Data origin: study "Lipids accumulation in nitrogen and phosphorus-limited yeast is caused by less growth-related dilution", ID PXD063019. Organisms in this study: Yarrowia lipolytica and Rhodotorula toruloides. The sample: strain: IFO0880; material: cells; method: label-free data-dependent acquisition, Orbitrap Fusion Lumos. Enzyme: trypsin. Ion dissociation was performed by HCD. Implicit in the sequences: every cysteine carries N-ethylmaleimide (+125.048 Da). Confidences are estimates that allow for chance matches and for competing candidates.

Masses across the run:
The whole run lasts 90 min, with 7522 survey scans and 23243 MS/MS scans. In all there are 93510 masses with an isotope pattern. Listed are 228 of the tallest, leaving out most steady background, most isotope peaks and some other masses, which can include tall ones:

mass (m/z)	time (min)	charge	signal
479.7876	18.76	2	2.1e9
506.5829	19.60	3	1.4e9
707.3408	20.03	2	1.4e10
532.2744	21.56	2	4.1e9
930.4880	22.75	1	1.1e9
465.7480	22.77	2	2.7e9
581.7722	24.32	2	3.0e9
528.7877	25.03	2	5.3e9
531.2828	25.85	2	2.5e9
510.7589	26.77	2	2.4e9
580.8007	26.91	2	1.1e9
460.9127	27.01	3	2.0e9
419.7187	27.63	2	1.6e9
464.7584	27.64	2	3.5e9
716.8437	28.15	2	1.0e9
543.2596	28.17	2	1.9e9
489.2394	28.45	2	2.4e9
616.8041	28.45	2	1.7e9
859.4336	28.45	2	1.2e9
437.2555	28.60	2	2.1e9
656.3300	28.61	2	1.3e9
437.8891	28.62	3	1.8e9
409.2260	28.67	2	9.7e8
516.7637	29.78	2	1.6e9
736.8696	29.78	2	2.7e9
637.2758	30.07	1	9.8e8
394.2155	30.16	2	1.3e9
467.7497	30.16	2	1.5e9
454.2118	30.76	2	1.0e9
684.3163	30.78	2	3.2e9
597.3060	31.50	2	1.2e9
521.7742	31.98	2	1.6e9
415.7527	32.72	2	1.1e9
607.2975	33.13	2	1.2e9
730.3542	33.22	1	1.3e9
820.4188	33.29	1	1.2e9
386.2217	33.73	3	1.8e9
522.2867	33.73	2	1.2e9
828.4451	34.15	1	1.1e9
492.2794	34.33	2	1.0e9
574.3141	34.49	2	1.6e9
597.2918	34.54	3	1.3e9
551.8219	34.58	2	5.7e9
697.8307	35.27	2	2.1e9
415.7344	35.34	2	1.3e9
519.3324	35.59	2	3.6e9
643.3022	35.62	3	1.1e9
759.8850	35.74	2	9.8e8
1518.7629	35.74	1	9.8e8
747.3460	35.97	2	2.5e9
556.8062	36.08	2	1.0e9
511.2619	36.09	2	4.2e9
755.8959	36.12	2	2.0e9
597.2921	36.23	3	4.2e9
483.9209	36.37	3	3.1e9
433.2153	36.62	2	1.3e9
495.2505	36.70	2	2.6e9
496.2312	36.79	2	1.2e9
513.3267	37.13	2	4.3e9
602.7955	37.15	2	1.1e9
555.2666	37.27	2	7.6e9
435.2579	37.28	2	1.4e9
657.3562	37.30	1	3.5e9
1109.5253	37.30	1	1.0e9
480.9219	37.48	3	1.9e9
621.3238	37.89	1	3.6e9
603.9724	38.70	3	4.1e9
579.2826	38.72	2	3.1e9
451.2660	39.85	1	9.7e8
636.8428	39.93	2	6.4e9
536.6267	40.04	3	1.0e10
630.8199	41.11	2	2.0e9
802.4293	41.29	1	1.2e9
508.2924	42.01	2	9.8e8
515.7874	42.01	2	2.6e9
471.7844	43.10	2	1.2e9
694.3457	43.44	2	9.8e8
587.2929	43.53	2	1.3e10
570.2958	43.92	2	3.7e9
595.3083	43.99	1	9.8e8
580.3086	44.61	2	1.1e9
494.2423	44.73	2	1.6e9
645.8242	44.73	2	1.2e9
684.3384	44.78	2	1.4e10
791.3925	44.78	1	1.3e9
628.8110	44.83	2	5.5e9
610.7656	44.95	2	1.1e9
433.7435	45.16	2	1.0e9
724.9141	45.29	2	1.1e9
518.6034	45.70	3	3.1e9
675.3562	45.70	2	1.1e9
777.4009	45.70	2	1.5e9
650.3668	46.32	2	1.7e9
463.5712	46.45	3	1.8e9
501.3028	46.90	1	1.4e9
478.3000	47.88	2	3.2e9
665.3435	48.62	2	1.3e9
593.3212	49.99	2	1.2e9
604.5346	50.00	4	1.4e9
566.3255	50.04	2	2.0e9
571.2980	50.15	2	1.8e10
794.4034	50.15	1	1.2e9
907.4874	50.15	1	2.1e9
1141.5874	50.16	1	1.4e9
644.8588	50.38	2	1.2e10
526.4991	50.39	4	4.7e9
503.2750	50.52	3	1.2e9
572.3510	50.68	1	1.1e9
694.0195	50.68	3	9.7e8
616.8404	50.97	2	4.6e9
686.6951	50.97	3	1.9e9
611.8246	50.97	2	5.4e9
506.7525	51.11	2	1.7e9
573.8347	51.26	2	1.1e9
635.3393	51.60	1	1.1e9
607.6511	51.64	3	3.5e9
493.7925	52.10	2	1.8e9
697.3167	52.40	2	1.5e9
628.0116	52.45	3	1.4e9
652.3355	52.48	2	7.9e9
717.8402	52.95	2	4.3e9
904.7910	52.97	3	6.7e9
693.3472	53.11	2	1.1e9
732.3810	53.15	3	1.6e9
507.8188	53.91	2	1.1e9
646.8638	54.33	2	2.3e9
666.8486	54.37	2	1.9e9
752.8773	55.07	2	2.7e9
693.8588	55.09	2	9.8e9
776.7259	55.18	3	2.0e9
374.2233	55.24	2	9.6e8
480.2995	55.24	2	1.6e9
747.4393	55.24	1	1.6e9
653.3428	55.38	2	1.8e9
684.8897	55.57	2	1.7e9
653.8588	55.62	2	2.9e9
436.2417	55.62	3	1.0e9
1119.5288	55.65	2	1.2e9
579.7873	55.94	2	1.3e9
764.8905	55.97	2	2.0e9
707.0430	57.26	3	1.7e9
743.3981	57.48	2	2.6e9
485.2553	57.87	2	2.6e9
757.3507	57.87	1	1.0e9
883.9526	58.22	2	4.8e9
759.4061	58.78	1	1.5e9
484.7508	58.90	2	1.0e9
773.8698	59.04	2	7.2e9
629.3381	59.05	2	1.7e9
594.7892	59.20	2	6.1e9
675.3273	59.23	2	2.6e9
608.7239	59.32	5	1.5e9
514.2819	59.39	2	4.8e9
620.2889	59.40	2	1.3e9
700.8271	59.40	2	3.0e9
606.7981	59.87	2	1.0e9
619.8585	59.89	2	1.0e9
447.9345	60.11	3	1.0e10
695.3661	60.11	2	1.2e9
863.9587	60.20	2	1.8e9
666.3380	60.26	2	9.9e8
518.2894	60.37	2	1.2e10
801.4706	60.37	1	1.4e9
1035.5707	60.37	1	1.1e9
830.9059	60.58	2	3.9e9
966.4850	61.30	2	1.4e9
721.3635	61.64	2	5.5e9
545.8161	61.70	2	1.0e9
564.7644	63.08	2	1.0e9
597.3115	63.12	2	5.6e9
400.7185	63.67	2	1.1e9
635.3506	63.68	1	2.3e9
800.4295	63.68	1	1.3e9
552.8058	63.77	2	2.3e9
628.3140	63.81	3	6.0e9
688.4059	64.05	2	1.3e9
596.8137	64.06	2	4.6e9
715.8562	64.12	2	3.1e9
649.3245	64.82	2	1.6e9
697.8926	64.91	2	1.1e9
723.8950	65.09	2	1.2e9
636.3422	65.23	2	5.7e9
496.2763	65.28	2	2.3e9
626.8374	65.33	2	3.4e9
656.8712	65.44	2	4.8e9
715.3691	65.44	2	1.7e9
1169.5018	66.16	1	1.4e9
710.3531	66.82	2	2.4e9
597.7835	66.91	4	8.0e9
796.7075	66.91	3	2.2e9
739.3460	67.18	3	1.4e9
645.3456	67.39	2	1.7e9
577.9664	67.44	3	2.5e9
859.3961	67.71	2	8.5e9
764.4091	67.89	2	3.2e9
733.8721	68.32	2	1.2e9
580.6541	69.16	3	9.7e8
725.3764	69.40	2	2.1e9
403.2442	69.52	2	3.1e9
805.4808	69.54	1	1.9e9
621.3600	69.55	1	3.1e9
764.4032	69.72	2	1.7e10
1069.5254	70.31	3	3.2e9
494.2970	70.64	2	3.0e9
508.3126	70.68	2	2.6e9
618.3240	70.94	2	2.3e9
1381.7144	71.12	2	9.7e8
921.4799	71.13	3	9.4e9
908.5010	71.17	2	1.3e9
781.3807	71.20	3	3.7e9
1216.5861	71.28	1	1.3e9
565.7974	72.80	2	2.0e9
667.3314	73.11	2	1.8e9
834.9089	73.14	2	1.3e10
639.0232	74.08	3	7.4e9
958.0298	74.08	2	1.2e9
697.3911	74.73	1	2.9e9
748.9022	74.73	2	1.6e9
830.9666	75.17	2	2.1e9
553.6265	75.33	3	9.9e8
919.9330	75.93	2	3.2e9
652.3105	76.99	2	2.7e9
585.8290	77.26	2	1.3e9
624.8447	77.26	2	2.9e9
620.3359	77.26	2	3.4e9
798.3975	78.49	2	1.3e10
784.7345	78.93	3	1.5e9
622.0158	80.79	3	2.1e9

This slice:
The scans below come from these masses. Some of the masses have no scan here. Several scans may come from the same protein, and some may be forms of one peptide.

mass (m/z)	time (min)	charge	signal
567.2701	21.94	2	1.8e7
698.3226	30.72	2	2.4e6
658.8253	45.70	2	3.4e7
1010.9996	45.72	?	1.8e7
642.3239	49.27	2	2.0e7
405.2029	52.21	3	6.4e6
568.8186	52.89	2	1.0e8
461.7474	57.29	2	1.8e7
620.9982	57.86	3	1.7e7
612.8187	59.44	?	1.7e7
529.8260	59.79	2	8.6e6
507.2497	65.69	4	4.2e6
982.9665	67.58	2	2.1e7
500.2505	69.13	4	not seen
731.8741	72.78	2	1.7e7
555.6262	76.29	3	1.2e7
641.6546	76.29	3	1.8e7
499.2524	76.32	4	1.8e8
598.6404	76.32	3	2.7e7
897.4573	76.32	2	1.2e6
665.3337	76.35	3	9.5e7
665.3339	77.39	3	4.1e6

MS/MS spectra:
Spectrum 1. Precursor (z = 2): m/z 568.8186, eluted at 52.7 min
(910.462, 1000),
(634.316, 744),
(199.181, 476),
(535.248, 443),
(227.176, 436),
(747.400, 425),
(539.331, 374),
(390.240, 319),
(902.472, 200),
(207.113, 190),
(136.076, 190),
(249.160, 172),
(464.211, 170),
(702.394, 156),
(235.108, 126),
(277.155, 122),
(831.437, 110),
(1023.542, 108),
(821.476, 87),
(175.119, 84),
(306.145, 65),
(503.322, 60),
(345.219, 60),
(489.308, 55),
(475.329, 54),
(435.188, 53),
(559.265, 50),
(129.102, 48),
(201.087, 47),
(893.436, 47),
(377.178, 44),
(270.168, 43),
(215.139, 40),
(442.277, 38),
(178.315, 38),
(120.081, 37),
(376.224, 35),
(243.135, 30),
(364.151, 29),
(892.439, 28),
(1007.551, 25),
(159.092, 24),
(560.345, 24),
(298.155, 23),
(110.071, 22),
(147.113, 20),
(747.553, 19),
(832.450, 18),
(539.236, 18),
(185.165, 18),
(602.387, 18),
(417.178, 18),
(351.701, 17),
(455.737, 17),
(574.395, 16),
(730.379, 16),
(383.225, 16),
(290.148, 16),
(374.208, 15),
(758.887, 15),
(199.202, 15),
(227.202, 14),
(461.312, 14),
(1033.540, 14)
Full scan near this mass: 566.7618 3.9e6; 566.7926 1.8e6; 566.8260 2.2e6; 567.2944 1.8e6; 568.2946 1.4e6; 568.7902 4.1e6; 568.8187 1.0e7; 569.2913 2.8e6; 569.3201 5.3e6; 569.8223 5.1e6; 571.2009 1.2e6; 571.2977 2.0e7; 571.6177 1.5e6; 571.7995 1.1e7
Assigned peaks:
| m/z | ion |
|---|---|
| 136.08 | imm Y |
| 175.12 | y1 |
| 199.18 | a2 |
| 227.18 | b2 |
| 249.16 | int LY-CO |
| 277.16 | int LY |
| 290.15 | y2 |
| 374.21 | y7 2+ |
| 376.22 | int YIV |
| 377.18 | y3 |
| 390.24 | b3 |
| 455.74 | y8 2+ |
| 464.21 | y4 |
| 475.33 | a4 |
| 489.31 | int LYIV |
| 503.32 | b4 |
| 535.25 | y5 |
| 574.40 | a5 |
| 602.39 | b5 |
| 634.32 | y6 |
| 730.38 | y7-NH3 |
| 747.40 | y7 |
| 893.44 | y8-NH3 |
| 910.46 | y8 |
| 1023.54 | y9 |
Suggested sequence: ILYIVASSDR
Probability: 99%
Other candidates: none
From: ATP synthase subunit gamma (AAT19DRAFT_11958, A0A061B2X6)

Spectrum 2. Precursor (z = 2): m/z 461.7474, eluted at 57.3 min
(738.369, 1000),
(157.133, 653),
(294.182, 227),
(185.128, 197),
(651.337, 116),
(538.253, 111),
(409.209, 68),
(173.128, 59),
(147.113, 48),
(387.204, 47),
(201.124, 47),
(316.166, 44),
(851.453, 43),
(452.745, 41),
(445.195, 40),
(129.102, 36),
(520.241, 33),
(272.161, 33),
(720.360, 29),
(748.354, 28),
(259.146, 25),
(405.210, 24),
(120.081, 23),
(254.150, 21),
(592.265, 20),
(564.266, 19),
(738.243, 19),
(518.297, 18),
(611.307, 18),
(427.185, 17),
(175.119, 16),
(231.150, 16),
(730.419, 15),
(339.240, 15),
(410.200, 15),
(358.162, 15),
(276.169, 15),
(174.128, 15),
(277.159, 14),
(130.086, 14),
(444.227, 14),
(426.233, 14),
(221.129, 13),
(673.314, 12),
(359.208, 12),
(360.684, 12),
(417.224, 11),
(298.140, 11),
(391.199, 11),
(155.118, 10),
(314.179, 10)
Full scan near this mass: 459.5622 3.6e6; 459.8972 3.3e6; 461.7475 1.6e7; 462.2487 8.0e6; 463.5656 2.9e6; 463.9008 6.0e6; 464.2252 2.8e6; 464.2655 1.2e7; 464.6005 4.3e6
Assigned peaks:
| m/z | ion |
|---|---|
| 120.08 | imm F |
| 129.10 | y1-H2O |
| 130.09 | y1-NH3 |
| 147.11 | y1 |
| 157.13 | a2 |
| 173.13 | int LS-CO |
| 185.13 | b2 |
| 201.12 | int LS |
| 254.15 | b3-H2O |
| 272.16 | b3 |
| 276.17 | y2-H2O |
| 277.16 | y2-NH3 |
| 294.18 | y2 |
| 358.16 | int LED |
| 360.68 | y6-H2O 2+ |
| 391.20 | y3-H2O |
| 409.21 | y3 |
| 417.22 | y7-H2O 2+ |
| 426.23 | y7 2+ |
| 445.20 | int SLED |
| 452.75 | parent-H2O 2+ |
| 520.24 | y4-H2O |
| 538.25 | y4 |
| 611.31 | b6-H2O |
| 651.34 | y5 |
| 720.36 | y6-H2O |
| 738.37 | y6 |
| 851.45 | y7 |
Suggested sequence: ALSLEDFK
Probability: 99%
Other candidates: none
From: argininosuccinate lyase (FGENESH: predicted gene_17.56, A0A0K3CRK9)

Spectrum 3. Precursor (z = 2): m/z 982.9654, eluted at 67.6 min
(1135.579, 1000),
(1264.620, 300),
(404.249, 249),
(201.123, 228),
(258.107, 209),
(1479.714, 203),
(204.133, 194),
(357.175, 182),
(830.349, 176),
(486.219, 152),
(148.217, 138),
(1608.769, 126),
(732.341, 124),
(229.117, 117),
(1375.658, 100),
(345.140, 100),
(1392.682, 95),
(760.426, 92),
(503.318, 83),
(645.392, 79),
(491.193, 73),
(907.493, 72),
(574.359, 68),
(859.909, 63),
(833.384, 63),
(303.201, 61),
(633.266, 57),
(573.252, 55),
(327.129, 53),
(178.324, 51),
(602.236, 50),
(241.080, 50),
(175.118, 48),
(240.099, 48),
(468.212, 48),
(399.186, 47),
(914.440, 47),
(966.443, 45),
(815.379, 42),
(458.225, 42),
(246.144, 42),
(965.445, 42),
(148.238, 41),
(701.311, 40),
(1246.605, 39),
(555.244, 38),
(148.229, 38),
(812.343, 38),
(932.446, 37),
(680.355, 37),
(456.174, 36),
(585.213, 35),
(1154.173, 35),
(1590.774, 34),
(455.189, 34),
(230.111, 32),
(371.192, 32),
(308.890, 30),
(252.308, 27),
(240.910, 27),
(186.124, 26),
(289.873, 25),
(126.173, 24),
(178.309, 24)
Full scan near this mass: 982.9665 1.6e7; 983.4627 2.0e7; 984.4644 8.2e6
Assigned peaks:
| m/z | ion |
|---|---|
| 186.12 | y2-H2O |
| 201.12 | a2 |
| 204.13 | y2 |
| 229.12 | b2 |
| 230.11 | int QE-CO |
| 240.10 | int QE-H2O |
| 258.11 | int QE |
| 303.20 | y3 |
| 327.13 | int QES-H2O |
| 345.14 | int QES |
| 357.18 | b3 |
| 371.19 | int LQE |
| 404.25 | y4 |
| 458.23 | a4 |
| 468.21 | b4-H2O |
| 486.22 | b4 |
| 491.19 | int PMFD |
| 503.32 | y5 |
| 555.24 | b5-H2O |
| 573.25 | b5 |
| 574.36 | y6 |
| 633.27 | int PMFDAA |
| 645.39 | y7 |
| 701.31 | b6 |
| 760.43 | y8 |
| 812.34 | b7-H2O |
| 830.35 | b7 |
| 859.91 | y16-H2O 2+ |
| 907.49 | y9 |
| 1135.58 | y11 |
| 1246.61 | y12-H2O |
| 1264.62 | y12 |
| 1375.66 | y13-NH3 |
| 1392.68 | y13 |
| 1479.71 | y14 |
| 1608.77 | y15 |
Suggested sequence: DLQESQEPMFDAAVTVGK
Probability: 99%
Other candidates: none
From: argininosuccinate lyase (FGENESH: predicted gene_17.56, A0A0K3CRK9)

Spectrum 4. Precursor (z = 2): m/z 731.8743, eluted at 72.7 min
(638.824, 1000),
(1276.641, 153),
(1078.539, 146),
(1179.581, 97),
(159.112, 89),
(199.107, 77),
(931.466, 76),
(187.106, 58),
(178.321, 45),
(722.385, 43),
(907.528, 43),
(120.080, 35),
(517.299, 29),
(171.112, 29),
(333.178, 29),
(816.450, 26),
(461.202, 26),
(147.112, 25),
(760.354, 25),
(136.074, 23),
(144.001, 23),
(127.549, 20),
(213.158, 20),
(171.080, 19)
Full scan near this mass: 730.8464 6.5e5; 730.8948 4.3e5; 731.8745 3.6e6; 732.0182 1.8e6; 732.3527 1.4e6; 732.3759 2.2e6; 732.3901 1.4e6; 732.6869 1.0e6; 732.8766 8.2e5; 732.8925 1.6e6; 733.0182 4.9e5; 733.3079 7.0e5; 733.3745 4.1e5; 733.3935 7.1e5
Assigned peaks:
| m/z | ion |
|---|---|
| 120.08 | imm F |
| 147.11 | y1 |
| 159.11 | a2 |
| 171.11 | int PT-CO |
| 187.11 | b2 |
| 199.11 | int PT |
| 333.18 | y3 |
| 461.20 | int PTFN[+0.9840] |
| 517.30 | y5 |
| 638.82 | y12 2+ |
| 816.45 | y8 |
| 931.47 | y9 |
| 1078.54 | y10 |
| 1179.58 | y11 |
| 1276.64 | y12 |
Suggested sequence: SVPTFN[+0.9840]DALAIADK
Probability: 98%
Other candidates: none
From: ATP synthase subunit gamma (AAT19DRAFT_11958, A0A061B2X6)

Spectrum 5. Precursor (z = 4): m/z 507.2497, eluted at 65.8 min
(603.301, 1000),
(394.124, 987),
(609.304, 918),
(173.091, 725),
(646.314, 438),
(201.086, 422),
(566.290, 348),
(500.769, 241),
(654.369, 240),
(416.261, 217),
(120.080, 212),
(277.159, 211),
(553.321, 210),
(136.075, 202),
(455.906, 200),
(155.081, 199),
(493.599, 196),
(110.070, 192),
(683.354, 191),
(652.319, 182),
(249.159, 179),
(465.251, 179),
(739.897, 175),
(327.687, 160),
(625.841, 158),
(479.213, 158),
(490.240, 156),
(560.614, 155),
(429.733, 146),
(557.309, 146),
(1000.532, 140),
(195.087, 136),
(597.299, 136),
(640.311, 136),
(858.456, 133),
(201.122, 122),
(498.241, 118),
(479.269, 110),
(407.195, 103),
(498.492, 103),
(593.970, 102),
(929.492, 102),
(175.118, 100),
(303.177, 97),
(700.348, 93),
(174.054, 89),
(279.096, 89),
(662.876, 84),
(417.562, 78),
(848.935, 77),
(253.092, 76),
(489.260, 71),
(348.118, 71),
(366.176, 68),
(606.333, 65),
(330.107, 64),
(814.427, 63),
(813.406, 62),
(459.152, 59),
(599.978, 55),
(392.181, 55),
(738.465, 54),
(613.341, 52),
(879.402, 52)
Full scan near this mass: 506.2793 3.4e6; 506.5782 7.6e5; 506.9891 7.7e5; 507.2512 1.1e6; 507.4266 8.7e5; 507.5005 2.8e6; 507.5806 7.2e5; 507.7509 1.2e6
Assigned peaks:
| m/z | ion |
|---|---|
| 110.07 | imm H |
| 120.08 | imm F |
| 173.09 | a2 |
| 175.12 | y1 |
| 201.09 | b2 |
| 253.09 | int DH |
| 303.18 | y2 |
| 327.69 | y5 2+ |
| 330.11 | int EW[+31.9898]-H2O |
| 348.12 | int EW[+31.9898] |
| 366.18 | int IDH |
| 416.26 | y3 |
| 417.56 | y11 3+ |
| 429.73 | y7 2+ |
| 455.91 | y12 3+ |
| 465.25 | y8 2+ |
| 493.60 | y13 3+ |
| 500.77 | y9 2+ |
| 553.32 | y4 |
| 557.31 | y10 2+ |
| 566.29 | y14 3+ |
| 609.30 | y15 3+ |
| 625.84 | y11 2+ |
| 652.32 | y16 3+ |
| 654.37 | y5 |
| 683.35 | y12 2+ |
| 739.90 | y13 2+ |
| 848.94 | y14 2+ |
| 858.46 | y7 |
| 929.49 | y8 |
| 1000.53 | y9 |
Suggested sequence: AEEW[+31.9898]IDHLAAGFTHLQR
Probability: 90%
Other candidates: none
From: argininosuccinate lyase (FGENESH: predicted gene_17.56, A0A0K3CRK9)

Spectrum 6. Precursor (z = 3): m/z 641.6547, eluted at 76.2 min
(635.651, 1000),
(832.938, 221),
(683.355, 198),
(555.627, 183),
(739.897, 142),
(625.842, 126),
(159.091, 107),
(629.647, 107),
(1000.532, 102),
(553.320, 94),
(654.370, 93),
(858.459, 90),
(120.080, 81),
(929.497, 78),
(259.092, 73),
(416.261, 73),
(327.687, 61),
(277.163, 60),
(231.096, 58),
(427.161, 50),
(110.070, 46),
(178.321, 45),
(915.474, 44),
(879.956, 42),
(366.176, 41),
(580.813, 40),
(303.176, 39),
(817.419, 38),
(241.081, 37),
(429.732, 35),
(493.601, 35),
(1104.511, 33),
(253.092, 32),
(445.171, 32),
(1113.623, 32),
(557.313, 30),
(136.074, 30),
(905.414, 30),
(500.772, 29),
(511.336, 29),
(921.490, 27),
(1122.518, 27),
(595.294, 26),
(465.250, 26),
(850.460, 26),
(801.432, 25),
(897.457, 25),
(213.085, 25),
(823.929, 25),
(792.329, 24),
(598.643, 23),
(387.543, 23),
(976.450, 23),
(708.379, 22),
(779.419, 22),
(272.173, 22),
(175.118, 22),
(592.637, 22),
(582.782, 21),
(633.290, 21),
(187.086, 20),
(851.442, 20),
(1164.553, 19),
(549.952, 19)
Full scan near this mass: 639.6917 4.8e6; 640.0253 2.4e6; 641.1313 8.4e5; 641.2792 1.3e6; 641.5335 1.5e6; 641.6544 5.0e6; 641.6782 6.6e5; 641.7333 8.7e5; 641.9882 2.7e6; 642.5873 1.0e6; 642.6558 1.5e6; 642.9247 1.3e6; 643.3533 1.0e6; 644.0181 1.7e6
Relative to scan 5, this peptide measures about 103.03 Da lighter. Shared peaks include scan 5's y8 2+, y9, y9 2+, y10 2+, y11 2+, y12 2+, y13 2+ and y13 3+.
Assigned peaks:
| m/z | ion |
|---|---|
| 110.07 | imm H |
| 120.08 | imm F |
| 159.09 | imm W |
| 175.12 | y1 |
| 231.10 | a2 |
| 241.08 | b2-H2O |
| 253.09 | int DH |
| 259.09 | b2 |
| 277.16 | y4 2+ |
| 303.18 | y2 |
| 327.69 | y5 2+ |
| 366.18 | int IDH |
| 416.26 | y3 |
| 427.16 | b3-H2O |
| 429.73 | y7 2+ |
| 445.17 | b3 |
| 465.25 | y8 2+ |
| 493.60 | y13 3+ |
| 500.77 | y9 2+ |
| 553.32 | y4 |
| 555.63 | y14 3+ |
| 557.31 | y10 2+ |
| 598.64 | y15 3+ |
| 625.84 | y11 2+ |
| 635.65 | parent-H2O 3+ |
| 654.37 | y5 |
| 683.36 | y12 2+ |
| 739.90 | y13 2+ |
| 792.33 | b6-H2O |
| 801.43 | y6 |
| 823.93 | y14-H2O 2+ |
| 832.94 | y14 2+ |
| 858.46 | y7 |
| 897.46 | y15 2+ |
| 905.41 | b7-H2O |
| 929.50 | y8 |
| 976.45 | b8-H2O |
| 1000.53 | y9 |
| 1104.51 | b10-H2O |
| 1113.62 | y10 |
| 1122.52 | b10 |
Suggested sequence: EEWIDHLAAGFTHLQR
Probability: 99%
Other candidates: none
From: argininosuccinate lyase (FGENESH: predicted gene_17.56, A0A0K3CRK9)

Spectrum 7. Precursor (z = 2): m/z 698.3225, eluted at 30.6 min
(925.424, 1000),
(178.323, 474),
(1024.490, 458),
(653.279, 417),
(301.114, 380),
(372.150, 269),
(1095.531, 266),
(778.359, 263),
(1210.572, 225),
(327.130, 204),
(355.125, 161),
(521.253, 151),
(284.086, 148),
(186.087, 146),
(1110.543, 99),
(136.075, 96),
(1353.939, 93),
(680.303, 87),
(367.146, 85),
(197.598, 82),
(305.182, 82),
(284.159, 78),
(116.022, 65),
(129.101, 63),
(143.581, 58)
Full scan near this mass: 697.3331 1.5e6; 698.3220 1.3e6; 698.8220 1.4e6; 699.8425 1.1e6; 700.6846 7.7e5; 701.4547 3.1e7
Assigned peaks:
| m/z | ion |
|---|---|
| 129.10 | y1-H2O |
| 186.09 | b2 |
| 284.09 | b3-NH3 |
| 301.11 | b3 |
| 305.18 | y3 |
| 355.13 | b4-NH3 |
| 372.15 | b4 |
| 521.25 | y5 |
| 778.36 | y7 |
| 925.42 | y8 |
| 1024.49 | y9 |
| 1095.53 | y10 |
| 1210.57 | y11 |
Suggested sequence: ANDAVFEQSEASK
Probability: 99%
Other candidates: none
From: ATP synthase subunit gamma (AAT19DRAFT_11958, A0A061B2X6)

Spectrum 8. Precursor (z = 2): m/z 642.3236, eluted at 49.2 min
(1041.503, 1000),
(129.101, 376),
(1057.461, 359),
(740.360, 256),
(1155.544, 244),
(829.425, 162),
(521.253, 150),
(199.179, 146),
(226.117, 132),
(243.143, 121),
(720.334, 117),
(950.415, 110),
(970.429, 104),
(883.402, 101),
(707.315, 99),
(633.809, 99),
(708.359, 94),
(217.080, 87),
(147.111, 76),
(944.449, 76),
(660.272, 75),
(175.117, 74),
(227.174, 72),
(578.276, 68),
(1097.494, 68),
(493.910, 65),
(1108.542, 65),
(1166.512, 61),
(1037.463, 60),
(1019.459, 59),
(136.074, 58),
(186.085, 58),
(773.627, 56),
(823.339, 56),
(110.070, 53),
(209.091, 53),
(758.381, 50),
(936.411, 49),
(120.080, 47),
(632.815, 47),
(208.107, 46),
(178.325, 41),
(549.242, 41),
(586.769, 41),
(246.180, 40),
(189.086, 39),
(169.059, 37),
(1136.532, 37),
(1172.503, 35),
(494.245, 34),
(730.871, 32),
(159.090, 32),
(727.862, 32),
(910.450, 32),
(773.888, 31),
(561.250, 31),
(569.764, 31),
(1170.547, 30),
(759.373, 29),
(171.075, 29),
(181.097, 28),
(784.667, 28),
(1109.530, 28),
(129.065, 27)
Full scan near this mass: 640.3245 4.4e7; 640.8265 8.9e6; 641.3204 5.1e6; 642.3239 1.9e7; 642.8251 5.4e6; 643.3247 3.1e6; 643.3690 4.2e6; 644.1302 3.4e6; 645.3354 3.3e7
Assigned peaks:
| m/z | ion |
|---|---|
| 175.12 | y1 |
| 226.12 | b2-NH3 |
| 243.14 | b2 |
| 521.25 | y8 2+ |
| 569.76 | y9-NH3 2+ |
| 578.28 | y9 2+ |
| 633.81 | parent-NH3 2+ |
| 758.38 | y5 |
| 829.43 | y6 |
| 944.45 | y7 |
| 1041.50 | y8 |
| 1109.53 | b9 |
| 1155.54 | y9 |
Suggested sequence: KNPDACELLR
Probability: 95%
Other candidates: none
From: argininosuccinate lyase (FGENESH: predicted gene_17.56, A0A0K3CRK9)

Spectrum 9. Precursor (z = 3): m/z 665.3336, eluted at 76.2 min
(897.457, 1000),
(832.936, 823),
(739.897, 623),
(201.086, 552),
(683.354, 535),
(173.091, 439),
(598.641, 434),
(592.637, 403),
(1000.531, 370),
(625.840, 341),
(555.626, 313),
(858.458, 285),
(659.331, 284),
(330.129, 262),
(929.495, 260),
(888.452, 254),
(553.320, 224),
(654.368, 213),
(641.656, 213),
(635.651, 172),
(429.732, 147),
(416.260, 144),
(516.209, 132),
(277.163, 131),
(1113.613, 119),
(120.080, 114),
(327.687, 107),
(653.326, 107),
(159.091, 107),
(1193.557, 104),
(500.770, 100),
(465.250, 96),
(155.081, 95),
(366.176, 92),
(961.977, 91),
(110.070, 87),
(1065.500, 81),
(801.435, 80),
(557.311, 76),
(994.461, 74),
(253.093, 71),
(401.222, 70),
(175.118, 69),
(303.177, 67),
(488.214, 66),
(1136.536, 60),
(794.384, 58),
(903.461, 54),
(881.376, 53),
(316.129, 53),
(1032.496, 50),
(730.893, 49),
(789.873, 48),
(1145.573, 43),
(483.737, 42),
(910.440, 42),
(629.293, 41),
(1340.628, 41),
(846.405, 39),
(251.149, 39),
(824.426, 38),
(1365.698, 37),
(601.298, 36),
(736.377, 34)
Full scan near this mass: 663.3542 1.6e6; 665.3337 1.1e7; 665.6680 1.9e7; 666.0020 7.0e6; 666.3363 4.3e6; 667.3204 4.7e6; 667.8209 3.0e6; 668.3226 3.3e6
Against scan 5, this peptide measures about 31.99 Da lighter. Shared peaks include scan 5's y8, y8 2+, y9, y9 2+, y10 2+, y11 2+, y12 2+ and y13 2+. Shifted by that mass, divided by the ion's charge: scan 5's y14 2+ to 832.94, y14 3+ to 555.63, y15 3+ to 598.64, y16 3+ to 641.66.
Assigned peaks:
| m/z | ion |
|---|---|
| 110.07 | imm H |
| 120.08 | imm F |
| 159.09 | imm W |
| 173.09 | a2 |
| 175.12 | y1 |
| 201.09 | b2 |
| 251.15 | int HL |
| 253.09 | int DH |
| 277.16 | y4 2+ |
| 303.18 | y2 |
| 316.13 | int EW |
| 327.69 | y5 2+ |
| 330.13 | b3 |
| 366.18 | int IDH |
| 401.22 | y6 2+ |
| 416.26 | y3 |
| 429.73 | y7 2+ |
| 465.25 | y8 2+ |
| 488.21 | a4 |
| 500.77 | y9 2+ |
| 516.21 | b4 |
| 553.32 | y4 |
| 555.63 | y14 3+ |
| 557.31 | y10 2+ |
| 598.64 | y15 3+ |
| 601.30 | a5 |
| 625.84 | y11 2+ |
| 629.29 | b5 |
| 641.66 | y16 3+ |
| 654.37 | y5 |
| 659.33 | parent-H2O 3+ |
| 683.35 | y12 2+ |
| 730.89 | y13-H2O 2+ |
| 739.90 | y13 2+ |
| 789.87 | b14 2+ |
| 801.44 | y6 |
| 824.43 | y14-NH3 2+ |
| 832.94 | y14 2+ |
| 846.41 | b15 2+ |
| 858.46 | y7 |
| 881.38 | b7 |
| 888.45 | y15-H2O 2+ |
| 897.46 | y15 2+ |
| 910.44 | b16 2+ |
| 929.50 | y8 |
| 961.98 | y16 2+ |
| 994.46 | b8 |
| 1000.53 | y9 |
| 1065.50 | b9 |
| 1113.61 | y10 |
| 1136.54 | b10 |
| 1193.56 | b11 |
| 1340.63 | b12 |
| 1365.70 | y12 |
Suggested sequence: AEEWIDHLAAGFTHLQR
Probability: 99%
Other candidates: none
From: argininosuccinate lyase (FGENESH: predicted gene_17.56, A0A0K3CRK9)

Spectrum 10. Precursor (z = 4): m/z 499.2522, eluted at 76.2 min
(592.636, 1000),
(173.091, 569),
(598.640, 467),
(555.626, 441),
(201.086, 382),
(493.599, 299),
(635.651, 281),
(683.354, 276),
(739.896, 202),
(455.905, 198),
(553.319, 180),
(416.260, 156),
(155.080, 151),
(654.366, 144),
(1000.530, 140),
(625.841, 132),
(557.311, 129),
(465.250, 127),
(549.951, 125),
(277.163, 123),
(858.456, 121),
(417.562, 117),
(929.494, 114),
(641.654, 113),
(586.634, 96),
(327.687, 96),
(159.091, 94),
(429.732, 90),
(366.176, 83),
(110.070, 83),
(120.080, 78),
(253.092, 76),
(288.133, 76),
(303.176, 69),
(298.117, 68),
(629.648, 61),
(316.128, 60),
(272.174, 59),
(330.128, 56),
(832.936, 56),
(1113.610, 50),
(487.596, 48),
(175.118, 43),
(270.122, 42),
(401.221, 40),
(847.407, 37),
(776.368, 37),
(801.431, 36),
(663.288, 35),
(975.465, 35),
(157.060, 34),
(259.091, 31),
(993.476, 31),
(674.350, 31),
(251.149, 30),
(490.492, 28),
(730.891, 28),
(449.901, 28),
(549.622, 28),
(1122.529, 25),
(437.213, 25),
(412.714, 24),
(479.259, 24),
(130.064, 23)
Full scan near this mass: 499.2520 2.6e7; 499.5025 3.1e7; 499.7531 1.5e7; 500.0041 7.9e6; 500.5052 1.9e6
Same neutral mass as scan 9, in a different charge state and at about the same time. The peaks in common include scan 9's y10 2+, y11 2+, y12 2+, y13 2+, y14 2+, y14 3+, y15 3+ and y16 3+.
Assigned peaks:
| m/z | ion |
|---|---|
| 110.07 | imm H |
| 120.08 | imm F |
| 159.09 | imm W |
| 173.09 | a2 |
| 175.12 | y1 |
| 201.09 | b2 |
| 251.15 | int HL |
| 253.09 | int DH |
| 259.09 | int EE |
| 277.16 | y4 2+ |
| 288.13 | int EW-CO |
| 298.12 | int EW-H2O |
| 303.18 | y2 |
| 316.13 | int EW |
| 327.69 | y5 2+ |
| 330.13 | b3 |
| 366.18 | int IDH |
| 401.22 | y6 2+ |
| 416.26 | y3 |
| 417.56 | y11 3+ |
| 429.73 | y7 2+ |
| 437.21 | int DHLA |
| 455.91 | y12 3+ |
| 465.25 | y8 2+ |
| 479.26 | int IDHL |
| 493.60 | y13 3+ |
| 553.32 | y4 |
| 555.63 | y14 3+ |
| 557.31 | y10 2+ |
| 598.64 | y15 3+ |
| 625.84 | y11 2+ |
| 641.65 | y16 3+ |
| 654.37 | y5 |
| 674.35 | y12-H2O 2+ |
| 683.35 | y12 2+ |
| 730.89 | y13-H2O 2+ |
| 739.90 | y13 2+ |
| 801.43 | y6 |
| 832.94 | y14 2+ |
| 858.46 | y7 |
| 929.49 | y8 |
| 1000.53 | y9 |
| 1113.61 | y10 |
Suggested sequence: AEEWIDHLAAGFTHLQR
Probability: 99%
Other candidates: none
From: argininosuccinate lyase (FGENESH: predicted gene_17.56, A0A0K3CRK9)

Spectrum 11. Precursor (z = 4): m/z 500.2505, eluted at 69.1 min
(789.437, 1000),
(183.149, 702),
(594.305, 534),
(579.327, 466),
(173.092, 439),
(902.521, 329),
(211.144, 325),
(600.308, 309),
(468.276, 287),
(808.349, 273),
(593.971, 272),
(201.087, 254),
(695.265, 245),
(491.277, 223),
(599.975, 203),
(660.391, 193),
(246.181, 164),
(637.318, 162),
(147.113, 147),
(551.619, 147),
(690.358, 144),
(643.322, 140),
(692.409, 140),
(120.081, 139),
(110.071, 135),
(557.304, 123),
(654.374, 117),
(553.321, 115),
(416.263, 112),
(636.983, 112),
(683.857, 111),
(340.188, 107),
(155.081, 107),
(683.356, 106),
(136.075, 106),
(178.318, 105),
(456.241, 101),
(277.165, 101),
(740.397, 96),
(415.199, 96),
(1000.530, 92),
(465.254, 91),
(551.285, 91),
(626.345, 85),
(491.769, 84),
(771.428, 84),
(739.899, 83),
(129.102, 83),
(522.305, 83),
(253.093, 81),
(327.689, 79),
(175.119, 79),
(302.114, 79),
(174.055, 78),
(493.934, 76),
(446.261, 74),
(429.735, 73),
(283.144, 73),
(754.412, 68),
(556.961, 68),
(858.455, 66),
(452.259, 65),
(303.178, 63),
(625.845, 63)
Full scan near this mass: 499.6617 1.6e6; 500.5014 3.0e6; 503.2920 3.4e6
Compared with scan 10, this peptide measures about 3.99 Da heavier. Shared peaks include that scan's y7, y7 2+, y8 2+, y9, y10 2+, y11 2+, y12 2+ and y13 2+. Shifted by that mass, divided by the ion's charge: scan 10's y14 3+ to 556.96, y15 3+ to 599.98.
Assigned peaks:
| m/z | ion |
|---|---|
| 110.07 | imm H |
| 120.08 | imm F |
| 173.09 | a2 |
| 175.12 | y1 |
| 201.09 | b2 |
| 277.17 | y4 2+ |
| 303.18 | y2 |
| 327.69 | y5 2+ |
| 416.26 | y3 |
| 429.74 | y7 2+ |
| 456.24 | y8-H2O 2+ |
| 465.25 | y8 2+ |
| 491.77 | y9-H2O 2+ |
| 553.32 | y4 |
| 556.96 | y14 3+ |
| 557.30 | y10 2+ |
| 599.98 | y15 3+ |
| 600.31 | y15 3+ M+1 |
| 625.85 | y11 2+ |
| 626.35 | y11 2+ M+1 |
| 654.37 | y5 |
| 683.36 | y12 2+ |
| 683.86 | y12 2+ M+1 |
| 739.90 | y13 2+ |
| 740.40 | y13 2+ M+1 |
| 858.46 | y7 |
| 1000.53 | y9 |
Suggested sequence: AEEW[+3.9949]IDHLAAGFTHLQR
Probability: 85%
Other candidates: none
From: argininosuccinate lyase (FGENESH: predicted gene_17.56, A0A0K3CRK9)

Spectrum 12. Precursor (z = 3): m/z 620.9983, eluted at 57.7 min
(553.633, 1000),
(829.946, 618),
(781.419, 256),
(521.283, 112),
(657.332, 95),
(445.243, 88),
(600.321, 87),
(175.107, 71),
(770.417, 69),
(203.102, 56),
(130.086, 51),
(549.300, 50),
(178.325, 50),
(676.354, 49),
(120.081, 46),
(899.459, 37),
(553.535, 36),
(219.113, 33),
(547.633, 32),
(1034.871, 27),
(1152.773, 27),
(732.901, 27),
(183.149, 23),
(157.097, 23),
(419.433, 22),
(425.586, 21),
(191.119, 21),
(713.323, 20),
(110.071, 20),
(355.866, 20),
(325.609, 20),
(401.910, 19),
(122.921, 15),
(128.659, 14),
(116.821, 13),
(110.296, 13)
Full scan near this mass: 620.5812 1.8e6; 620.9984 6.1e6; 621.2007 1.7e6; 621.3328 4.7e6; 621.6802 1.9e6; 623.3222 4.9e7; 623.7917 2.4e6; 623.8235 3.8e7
Assigned peaks:
| m/z | ion |
|---|---|
| 110.07 | imm H |
| 175.11 | a2 |
| 203.10 | b2 |
| 521.28 | y13 3+ |
| 553.63 | y14 3+ |
| 657.33 | y5 |
| 676.35 | y11 2+ |
| 732.90 | y12 2+ |
| 770.42 | y6 |
| 781.42 | y13 2+ |
| 829.95 | y14 2+ |
| 899.46 | y7 |
Suggested sequence: TTPPILTTHELSEIH[+15.9949]R
Probability: 35%
Other candidates: none
From: argininosuccinate lyase (FGENESH: predicted gene_17.56, A0A0K3CRK9), if the peptide is right

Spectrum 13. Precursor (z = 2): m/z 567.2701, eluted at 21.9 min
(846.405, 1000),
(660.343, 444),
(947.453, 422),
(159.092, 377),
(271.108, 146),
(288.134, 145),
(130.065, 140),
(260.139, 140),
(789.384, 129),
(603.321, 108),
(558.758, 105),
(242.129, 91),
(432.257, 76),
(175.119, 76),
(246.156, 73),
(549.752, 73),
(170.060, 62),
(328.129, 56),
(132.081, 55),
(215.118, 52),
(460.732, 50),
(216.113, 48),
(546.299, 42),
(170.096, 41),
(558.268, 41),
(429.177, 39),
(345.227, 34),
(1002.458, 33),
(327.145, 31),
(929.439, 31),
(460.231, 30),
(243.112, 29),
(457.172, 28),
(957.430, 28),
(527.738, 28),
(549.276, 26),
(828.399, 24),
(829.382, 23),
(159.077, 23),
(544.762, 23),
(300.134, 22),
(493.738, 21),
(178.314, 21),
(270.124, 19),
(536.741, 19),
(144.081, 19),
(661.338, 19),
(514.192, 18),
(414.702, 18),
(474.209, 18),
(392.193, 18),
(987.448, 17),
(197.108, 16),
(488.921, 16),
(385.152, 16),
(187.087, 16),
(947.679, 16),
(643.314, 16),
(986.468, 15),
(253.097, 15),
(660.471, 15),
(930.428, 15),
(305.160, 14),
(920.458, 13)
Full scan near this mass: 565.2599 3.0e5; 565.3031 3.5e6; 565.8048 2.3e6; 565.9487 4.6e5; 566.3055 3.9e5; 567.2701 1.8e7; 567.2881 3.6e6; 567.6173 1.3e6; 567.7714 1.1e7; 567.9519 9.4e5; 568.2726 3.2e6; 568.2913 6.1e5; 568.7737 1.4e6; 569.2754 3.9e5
Assigned peaks:
| m/z | ion |
|---|---|
| 159.08 | int TG |
| 159.09 | imm W |
| 175.12 | y1 |
| 246.16 | y2 |
| 260.14 | a2 |
| 270.12 | b2-H2O |
| 288.13 | b2 |
| 327.15 | b3-H2O |
| 345.23 | y3 |
| 414.70 | y9-H2O 2+ |
| 432.26 | y4 |
| 546.30 | y5 |
| 558.27 | parent-H2O 2+ |
| 558.76 | parent-NH3 2+ |
| 603.32 | y6 |
| 643.31 | y7-NH3 |
| 660.34 | y7 |
| 789.38 | y8 |
| 828.40 | y9-H2O |
| 829.38 | y9-NH3 |
| 846.41 | y9 |
| 929.44 | y10-H2O |
| 930.43 | y10-NH3 |
| 947.45 | y10 |
Suggested sequence: WTGEGGNSVAR
Probability: 99%
Other candidates: none
From: P-loop containing nucleoside triphosphate hydrolase protein (AAT19DRAFT_12707, A0A2T0AH11)

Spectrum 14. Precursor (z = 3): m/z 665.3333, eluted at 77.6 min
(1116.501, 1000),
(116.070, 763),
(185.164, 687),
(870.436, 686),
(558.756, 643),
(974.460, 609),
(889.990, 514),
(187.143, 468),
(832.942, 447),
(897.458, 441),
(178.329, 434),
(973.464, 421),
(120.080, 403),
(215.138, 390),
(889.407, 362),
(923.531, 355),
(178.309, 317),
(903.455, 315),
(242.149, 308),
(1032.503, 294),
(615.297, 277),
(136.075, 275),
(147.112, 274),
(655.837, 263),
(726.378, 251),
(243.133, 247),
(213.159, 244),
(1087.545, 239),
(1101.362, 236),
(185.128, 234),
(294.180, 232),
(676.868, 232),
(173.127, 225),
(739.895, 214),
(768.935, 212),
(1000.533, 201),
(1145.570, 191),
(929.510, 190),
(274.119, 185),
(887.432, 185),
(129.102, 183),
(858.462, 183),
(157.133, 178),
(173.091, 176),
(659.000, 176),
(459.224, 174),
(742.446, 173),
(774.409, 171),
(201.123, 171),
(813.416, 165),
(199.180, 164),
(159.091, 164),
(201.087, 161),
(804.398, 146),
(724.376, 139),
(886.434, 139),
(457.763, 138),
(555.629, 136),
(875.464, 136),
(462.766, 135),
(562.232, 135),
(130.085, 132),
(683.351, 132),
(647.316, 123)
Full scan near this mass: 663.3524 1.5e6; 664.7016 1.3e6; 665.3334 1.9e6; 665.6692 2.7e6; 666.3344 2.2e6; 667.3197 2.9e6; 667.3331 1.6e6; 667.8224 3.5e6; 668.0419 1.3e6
Same precursor as scan 9. Shared peaks include that scan's y7, y8, y9, y12 2+, y13 2+, y14 2+, y14 3+ and y15 2+.
Assigned peaks:
| m/z | ion |
|---|---|
| 120.08 | imm F |
| 159.09 | imm W |
| 173.09 | a2 |
| 201.09 | b2 |
| 555.63 | y14 3+ |
| 683.35 | y12 2+ |
| 739.90 | y13 2+ |
| 832.94 | y14 2+ |
| 858.46 | y7 |
| 897.46 | y15 2+ |
| 929.51 | y8 |
| 1000.53 | y9 |
Suggested sequence: AEEWIDHLAAGFTHLQR
Probability: 90%
Other candidates: none
From: argininosuccinate lyase (FGENESH: predicted gene_17.56, A0A0K3CRK9)

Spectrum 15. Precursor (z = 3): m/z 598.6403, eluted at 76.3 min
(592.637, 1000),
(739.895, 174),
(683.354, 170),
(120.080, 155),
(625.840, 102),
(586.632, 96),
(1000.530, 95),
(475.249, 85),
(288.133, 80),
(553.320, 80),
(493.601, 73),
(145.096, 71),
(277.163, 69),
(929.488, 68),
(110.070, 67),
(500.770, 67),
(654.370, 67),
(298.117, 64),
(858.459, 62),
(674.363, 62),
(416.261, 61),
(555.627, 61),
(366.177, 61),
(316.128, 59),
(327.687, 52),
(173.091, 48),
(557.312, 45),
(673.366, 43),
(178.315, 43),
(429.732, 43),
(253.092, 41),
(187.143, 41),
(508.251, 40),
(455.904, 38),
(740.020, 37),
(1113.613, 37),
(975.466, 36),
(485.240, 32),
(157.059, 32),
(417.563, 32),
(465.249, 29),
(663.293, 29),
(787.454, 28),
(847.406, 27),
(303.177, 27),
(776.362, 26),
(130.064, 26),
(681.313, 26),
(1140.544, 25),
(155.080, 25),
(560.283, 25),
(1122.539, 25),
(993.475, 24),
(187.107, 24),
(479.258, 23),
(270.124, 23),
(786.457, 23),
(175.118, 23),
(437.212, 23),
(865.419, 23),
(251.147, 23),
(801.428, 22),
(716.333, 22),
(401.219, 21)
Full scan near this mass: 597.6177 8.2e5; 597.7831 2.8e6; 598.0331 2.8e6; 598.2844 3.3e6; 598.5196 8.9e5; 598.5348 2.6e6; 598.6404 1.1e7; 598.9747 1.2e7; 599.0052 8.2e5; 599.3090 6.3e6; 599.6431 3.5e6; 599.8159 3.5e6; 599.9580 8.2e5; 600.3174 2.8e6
Against scan 6, the neutral mass is about 129.04 Da lighter. Recurring here: scan 6's y9 2+, y10, y10 2+, y11 2+, y12 2+, y13 2+, y13 3+ and y14 3+. Shifted by that mass: scan 6's b3 to 316.13 (b2 here), b10 to 993.48 (b9 here).
Assigned peaks:
| m/z | ion |
|---|---|
| 110.07 | imm H |
| 120.08 | imm F |
| 175.12 | y1 |
| 253.09 | int DH |
| 277.16 | y4 2+ |
| 288.13 | a2 |
| 298.12 | b2-H2O |
| 303.18 | y2 |
| 316.13 | b2 |
| 327.69 | y5 2+ |
| 366.18 | int IDH |
| 401.22 | y6 2+ |
| 416.26 | y3 |
| 429.73 | y7 2+ |
| 437.21 | int DHLA |
| 455.90 | y12 3+ |
| 465.25 | y8 2+ |
| 479.26 | int IDHL |
| 493.60 | y13 3+ |
| 500.77 | y9 2+ |
| 553.32 | y4 |
| 555.63 | y14 3+ |
| 557.31 | y10 2+ |
| 592.64 | parent-H2O 3+ |
| 625.84 | y11 2+ |
| 654.37 | y5 |
| 663.29 | b5-H2O |
| 683.35 | y12 2+ |
| 739.90 | y13 2+ |
| 776.36 | b6-H2O |
| 801.43 | y6 |
| 847.41 | b7-H2O |
| 858.46 | y7 |
| 865.42 | b7 |
| 929.49 | y8 |
| 975.47 | b9-H2O |
| 993.48 | b9 |
| 1000.53 | y9 |
| 1113.61 | y10 |
| 1122.54 | b10-H2O |
| 1140.54 | b10 |
Suggested sequence: EWIDHLAAGFTHLQR
Probability: 99%
Other candidates: none
From: argininosuccinate lyase (FGENESH: predicted gene_17.56, A0A0K3CRK9)

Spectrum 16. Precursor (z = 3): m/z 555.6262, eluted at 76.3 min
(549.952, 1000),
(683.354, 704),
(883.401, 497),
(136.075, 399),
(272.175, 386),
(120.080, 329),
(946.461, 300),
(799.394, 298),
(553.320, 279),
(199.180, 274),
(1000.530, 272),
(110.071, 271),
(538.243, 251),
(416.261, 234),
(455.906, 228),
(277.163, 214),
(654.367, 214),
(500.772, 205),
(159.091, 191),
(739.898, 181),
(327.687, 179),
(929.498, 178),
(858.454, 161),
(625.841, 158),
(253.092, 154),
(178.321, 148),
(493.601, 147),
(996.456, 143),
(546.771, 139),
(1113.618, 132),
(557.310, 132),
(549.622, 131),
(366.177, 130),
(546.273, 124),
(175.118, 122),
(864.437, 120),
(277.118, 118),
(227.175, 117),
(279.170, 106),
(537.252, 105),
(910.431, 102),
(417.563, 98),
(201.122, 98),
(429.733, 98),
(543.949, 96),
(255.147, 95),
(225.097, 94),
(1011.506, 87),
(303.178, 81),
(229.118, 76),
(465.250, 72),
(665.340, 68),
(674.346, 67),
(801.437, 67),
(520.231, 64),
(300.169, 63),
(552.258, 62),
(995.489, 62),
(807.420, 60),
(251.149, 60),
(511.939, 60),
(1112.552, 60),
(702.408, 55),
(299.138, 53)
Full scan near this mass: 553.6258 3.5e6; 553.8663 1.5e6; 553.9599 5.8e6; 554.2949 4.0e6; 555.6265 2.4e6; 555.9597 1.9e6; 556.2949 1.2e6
Relative to scan 15, the neutral mass is about 129.04 Da lighter. The peaks in common include that scan's y9 2+, y10, y10 2+, y11 2+, y12 2+, y12 3+, y13 2+ and y13 3+. Shifted by that mass: scan 15's b9 to 864.44 (b8 here), b10 to 1011.51 (b9 here).
Assigned peaks:
| m/z | ion |
|---|---|
| 110.07 | imm H |
| 120.08 | imm F |
| 159.09 | imm W |
| 175.12 | y1 |
| 201.12 | int ID-CO |
| 225.10 | int DH-CO |
| 229.12 | int ID |
| 251.15 | int HL |
| 253.09 | int DH |
| 272.18 | a2 |
| 277.16 | y4 2+ |
| 300.17 | b2 |
| 303.18 | y2 |
| 327.69 | y5 2+ |
| 366.18 | int IDH |
| 416.26 | y3 |
| 417.56 | y11 3+ |
| 429.73 | y7 2+ |
| 455.91 | y12 3+ |
| 465.25 | y8 2+ |
| 493.60 | y13 3+ |
| 500.77 | y9 2+ |
| 549.62 | parent-H2O 3+ |
| 549.95 | parent-NH3 3+ |
| 552.26 | b4 |
| 553.32 | y4 |
| 557.31 | y10 2+ |
| 625.84 | y11 2+ |
| 654.37 | y5 |
| 665.34 | b5 |
| 674.35 | y12-H2O 2+ |
| 683.35 | y12 2+ |
| 739.90 | y13 2+ |
| 801.44 | y6 |
| 807.42 | b7 |
| 858.45 | y7 |
| 864.44 | b8 |
| 929.50 | y8 |
| 1000.53 | y9 |
| 1011.51 | b9 |
| 1112.55 | b10 |
| 1113.62 | y10 |
Suggested sequence: WIDHLAAGFTHLQR
Probability: 99%
Other candidates: none
From: argininosuccinate lyase (FGENESH: predicted gene_17.56, A0A0K3CRK9)

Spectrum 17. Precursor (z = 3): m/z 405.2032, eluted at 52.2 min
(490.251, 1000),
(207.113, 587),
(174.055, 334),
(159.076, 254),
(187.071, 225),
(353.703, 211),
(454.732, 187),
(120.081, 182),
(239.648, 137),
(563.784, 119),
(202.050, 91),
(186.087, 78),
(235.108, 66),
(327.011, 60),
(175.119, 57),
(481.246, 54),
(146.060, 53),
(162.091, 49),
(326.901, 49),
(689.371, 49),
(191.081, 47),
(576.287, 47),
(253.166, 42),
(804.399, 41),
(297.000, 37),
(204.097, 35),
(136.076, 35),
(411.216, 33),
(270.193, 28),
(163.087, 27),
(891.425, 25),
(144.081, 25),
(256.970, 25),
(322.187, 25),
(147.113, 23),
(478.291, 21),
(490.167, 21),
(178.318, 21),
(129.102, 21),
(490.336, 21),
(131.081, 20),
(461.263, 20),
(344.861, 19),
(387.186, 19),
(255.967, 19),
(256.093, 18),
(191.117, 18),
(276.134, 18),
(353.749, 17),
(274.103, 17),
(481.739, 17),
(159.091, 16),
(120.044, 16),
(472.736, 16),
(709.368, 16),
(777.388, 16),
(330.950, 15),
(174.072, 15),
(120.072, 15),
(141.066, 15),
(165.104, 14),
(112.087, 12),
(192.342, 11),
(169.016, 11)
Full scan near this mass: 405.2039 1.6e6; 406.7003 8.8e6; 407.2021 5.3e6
Assigned peaks:
| m/z | ion |
|---|---|
| 112.09 | imm R-NH3 |
| 120.08 | imm F |
| 131.08 | int AS-CO |
| 141.07 | int AS-H2O |
| 159.08 | int AS |
| 175.12 | y1 |
| 207.11 | a2 |
| 235.11 | b2 |
| 239.65 | y3 2+ |
| 256.09 | int ASD-H2O |
| 274.10 | int ASD |
| 322.19 | y2 |
| 353.70 | y5 2+ |
| 387.19 | int ASDL |
| 411.22 | y6 2+ |
| 454.73 | y7 2+ |
| 461.26 | y3-NH3 |
| 478.29 | y3 |
| 481.25 | y8-H2O 2+ |
| 481.74 | y8-NH3 2+ |
| 490.25 | y8 2+ |
| 563.78 | y9 2+ |
| 576.29 | y4-NH3 |
| 689.37 | y5-NH3 |
| 804.40 | y6-NH3 |
| 891.43 | y7-NH3 |
Suggested sequence: SFASDLDRFR
Probability: 99%
Other candidates: none
From: argininosuccinate lyase (FGENESH: predicted gene_17.56, A0A0K3CRK9)

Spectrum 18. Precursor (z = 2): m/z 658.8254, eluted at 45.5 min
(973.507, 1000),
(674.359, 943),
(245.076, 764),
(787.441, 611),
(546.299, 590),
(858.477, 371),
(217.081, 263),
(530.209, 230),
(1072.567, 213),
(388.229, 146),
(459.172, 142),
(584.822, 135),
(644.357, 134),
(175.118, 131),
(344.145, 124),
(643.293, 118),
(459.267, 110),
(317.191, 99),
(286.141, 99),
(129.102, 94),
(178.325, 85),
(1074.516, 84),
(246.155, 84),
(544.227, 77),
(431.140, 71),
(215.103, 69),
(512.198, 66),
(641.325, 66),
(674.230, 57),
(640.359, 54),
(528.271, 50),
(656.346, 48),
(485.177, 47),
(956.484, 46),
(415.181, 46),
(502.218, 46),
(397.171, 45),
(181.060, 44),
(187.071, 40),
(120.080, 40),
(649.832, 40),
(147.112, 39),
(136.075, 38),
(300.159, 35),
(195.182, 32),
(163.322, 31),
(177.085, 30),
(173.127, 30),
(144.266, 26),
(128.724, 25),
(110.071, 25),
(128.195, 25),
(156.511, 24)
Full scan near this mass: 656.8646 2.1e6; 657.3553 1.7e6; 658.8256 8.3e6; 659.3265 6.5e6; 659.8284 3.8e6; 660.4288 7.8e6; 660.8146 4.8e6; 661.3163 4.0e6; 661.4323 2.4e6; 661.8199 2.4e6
Assigned peaks:
| m/z | ion |
|---|---|
| 175.12 | y1 |
| 187.07 | int DA |
| 215.10 | int VD |
| 217.08 | a2 |
| 245.08 | b2 |
| 246.16 | y2 |
| 286.14 | int VDA |
| 317.19 | y3 |
| 344.15 | b3 |
| 388.23 | y4 |
| 415.18 | int EVDA |
| 459.17 | b4 |
| 459.27 | y5 |
| 502.22 | a5 |
| 512.20 | b5-H2O |
| 530.21 | b5 |
| 546.30 | y6 |
| 643.29 | b6 |
| 656.35 | y7-H2O |
| 674.36 | y7 |
| 787.44 | y8 |
| 858.48 | y9 |
| 956.48 | y10-NH3 |
| 973.51 | y10 |
| 1072.57 | y11 |
Suggested sequence: DEVDALQSAAAAR
Probability: 99%
Other candidates: none
From: P-loop containing nucleoside triphosphate hydrolase protein (AAT19DRAFT_12707, A0A2T0AH11)

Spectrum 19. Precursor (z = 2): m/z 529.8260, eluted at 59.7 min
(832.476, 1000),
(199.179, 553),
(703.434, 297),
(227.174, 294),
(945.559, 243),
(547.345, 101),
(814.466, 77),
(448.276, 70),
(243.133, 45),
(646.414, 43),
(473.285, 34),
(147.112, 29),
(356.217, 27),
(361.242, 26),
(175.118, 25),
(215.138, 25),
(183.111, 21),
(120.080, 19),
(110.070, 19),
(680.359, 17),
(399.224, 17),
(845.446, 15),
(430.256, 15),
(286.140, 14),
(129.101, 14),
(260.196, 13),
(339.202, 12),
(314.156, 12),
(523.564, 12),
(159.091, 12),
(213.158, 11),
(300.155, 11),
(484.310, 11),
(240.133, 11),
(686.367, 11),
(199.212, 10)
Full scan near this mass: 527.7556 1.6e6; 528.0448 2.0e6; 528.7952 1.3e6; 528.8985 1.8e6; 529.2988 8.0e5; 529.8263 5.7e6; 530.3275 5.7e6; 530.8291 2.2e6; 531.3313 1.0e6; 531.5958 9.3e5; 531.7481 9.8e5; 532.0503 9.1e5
Assigned peaks:
| m/z | ion |
|---|---|
| 129.10 | y1-H2O |
| 147.11 | y1 |
| 199.18 | a2 |
| 215.14 | int TL |
| 227.17 | b2 |
| 243.13 | int LQ[+0.9840] |
| 260.20 | y2 |
| 286.14 | int Q[+0.9840]GV |
| 300.16 | int LQ[+0.9840]G |
| 356.22 | b3 |
| 361.24 | y3 |
| 399.22 | int LQ[+0.9840]GV |
| 448.28 | y4 |
| 473.29 | y9 2+ |
| 547.35 | y5 |
| 646.41 | y6 |
| 703.43 | y7 |
| 814.47 | y8-H2O |
| 832.48 | y8 |
| 945.56 | y9 |
Suggested sequence: ILQ[+0.9840]GVVSTLK
Probability: 99%
Other candidates: none
From: argininosuccinate lyase (FGENESH: predicted gene_17.56, A0A0K3CRK9)

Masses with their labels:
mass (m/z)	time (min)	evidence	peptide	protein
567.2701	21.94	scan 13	WTGEGGNSVAR	P-loop containing nucleoside triphosphate hydrolase protein (A0A2T0AH11)
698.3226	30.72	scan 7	ANDAVFEQSEASK	ATP synthase subunit gamma (A0A061B2X6)
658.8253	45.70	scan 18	DEVDALQSAAAAR	P-loop containing nucleoside triphosphate hydrolase protein (A0A2T0AH11)
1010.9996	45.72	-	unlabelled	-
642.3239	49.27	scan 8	KNPDACELLR	argininosuccinate lyase (A0A0K3CRK9)
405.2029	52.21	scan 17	SFASDLDRFR	argininosuccinate lyase (A0A0K3CRK9)
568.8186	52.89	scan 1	ILYIVASSDR	ATP synthase subunit gamma (A0A061B2X6)
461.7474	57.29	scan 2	ALSLEDFK	argininosuccinate lyase (A0A0K3CRK9)
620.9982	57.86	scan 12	TTPPILTTHELSEIH[+15.9949]R (only a guess)	argininosuccinate lyase (A0A0K3CRK9), if the peptide is right
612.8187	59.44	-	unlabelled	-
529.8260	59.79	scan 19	ILQ[+0.9840]GVVSTLK	argininosuccinate lyase (A0A0K3CRK9)
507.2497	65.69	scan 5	AEEW[+31.9898]IDHLAAGFTHLQR	argininosuccinate lyase (A0A0K3CRK9)
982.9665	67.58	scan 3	DLQESQEPMFDAAVTVGK	argininosuccinate lyase (A0A0K3CRK9)
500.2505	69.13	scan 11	AEEW[+3.9949]IDHLAAGFTHLQR	argininosuccinate lyase (A0A0K3CRK9)
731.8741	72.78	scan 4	SVPTFN[+0.9840]DALAIADK	ATP synthase subunit gamma (A0A061B2X6)
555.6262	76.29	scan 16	WIDHLAAGFTHLQR	argininosuccinate lyase (A0A0K3CRK9)
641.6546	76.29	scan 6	EEWIDHLAAGFTHLQR	argininosuccinate lyase (A0A0K3CRK9)
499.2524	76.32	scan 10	AEEWIDHLAAGFTHLQR	argininosuccinate lyase (A0A0K3CRK9)
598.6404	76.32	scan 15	EWIDHLAAGFTHLQR	argininosuccinate lyase (A0A0K3CRK9)
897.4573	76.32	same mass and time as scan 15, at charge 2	EWIDHLAAGFTHLQR	argininosuccinate lyase (A0A0K3CRK9)
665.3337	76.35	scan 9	AEEWIDHLAAGFTHLQR	argininosuccinate lyase (A0A0K3CRK9)
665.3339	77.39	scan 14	AEEWIDHLAAGFTHLQR	argininosuccinate lyase (A0A0K3CRK9)

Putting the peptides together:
- Scans 1, 4 and 7: 3 peptides of ATP synthase subunit gamma (AAT19DRAFT_11958, A0A061B2X6). These scans cover residues 77-89, 97-106 and 166-179 of its 304 residues.
- Scans 2, 3, 5, 6, 8, 9, 10, 11, 14, 15, 16, 17 and 19: 9 peptides of argininosuccinate lyase (FGENESH: predicted gene_17.56, A0A0K3CRK9). These scans cover residues 151-167, 183-192, 292-301, 328-345, 349-358 and 411-418 of its 468 residues. Scan 12 may belong here too.
- Scans 13 and 18: 2 peptides of P-loop containing nucleoside triphosphate hydrolase protein (AAT19DRAFT_12707, A0A2T0AH11). These scans cover residues 277-289 and 649-659 of its 942 residues.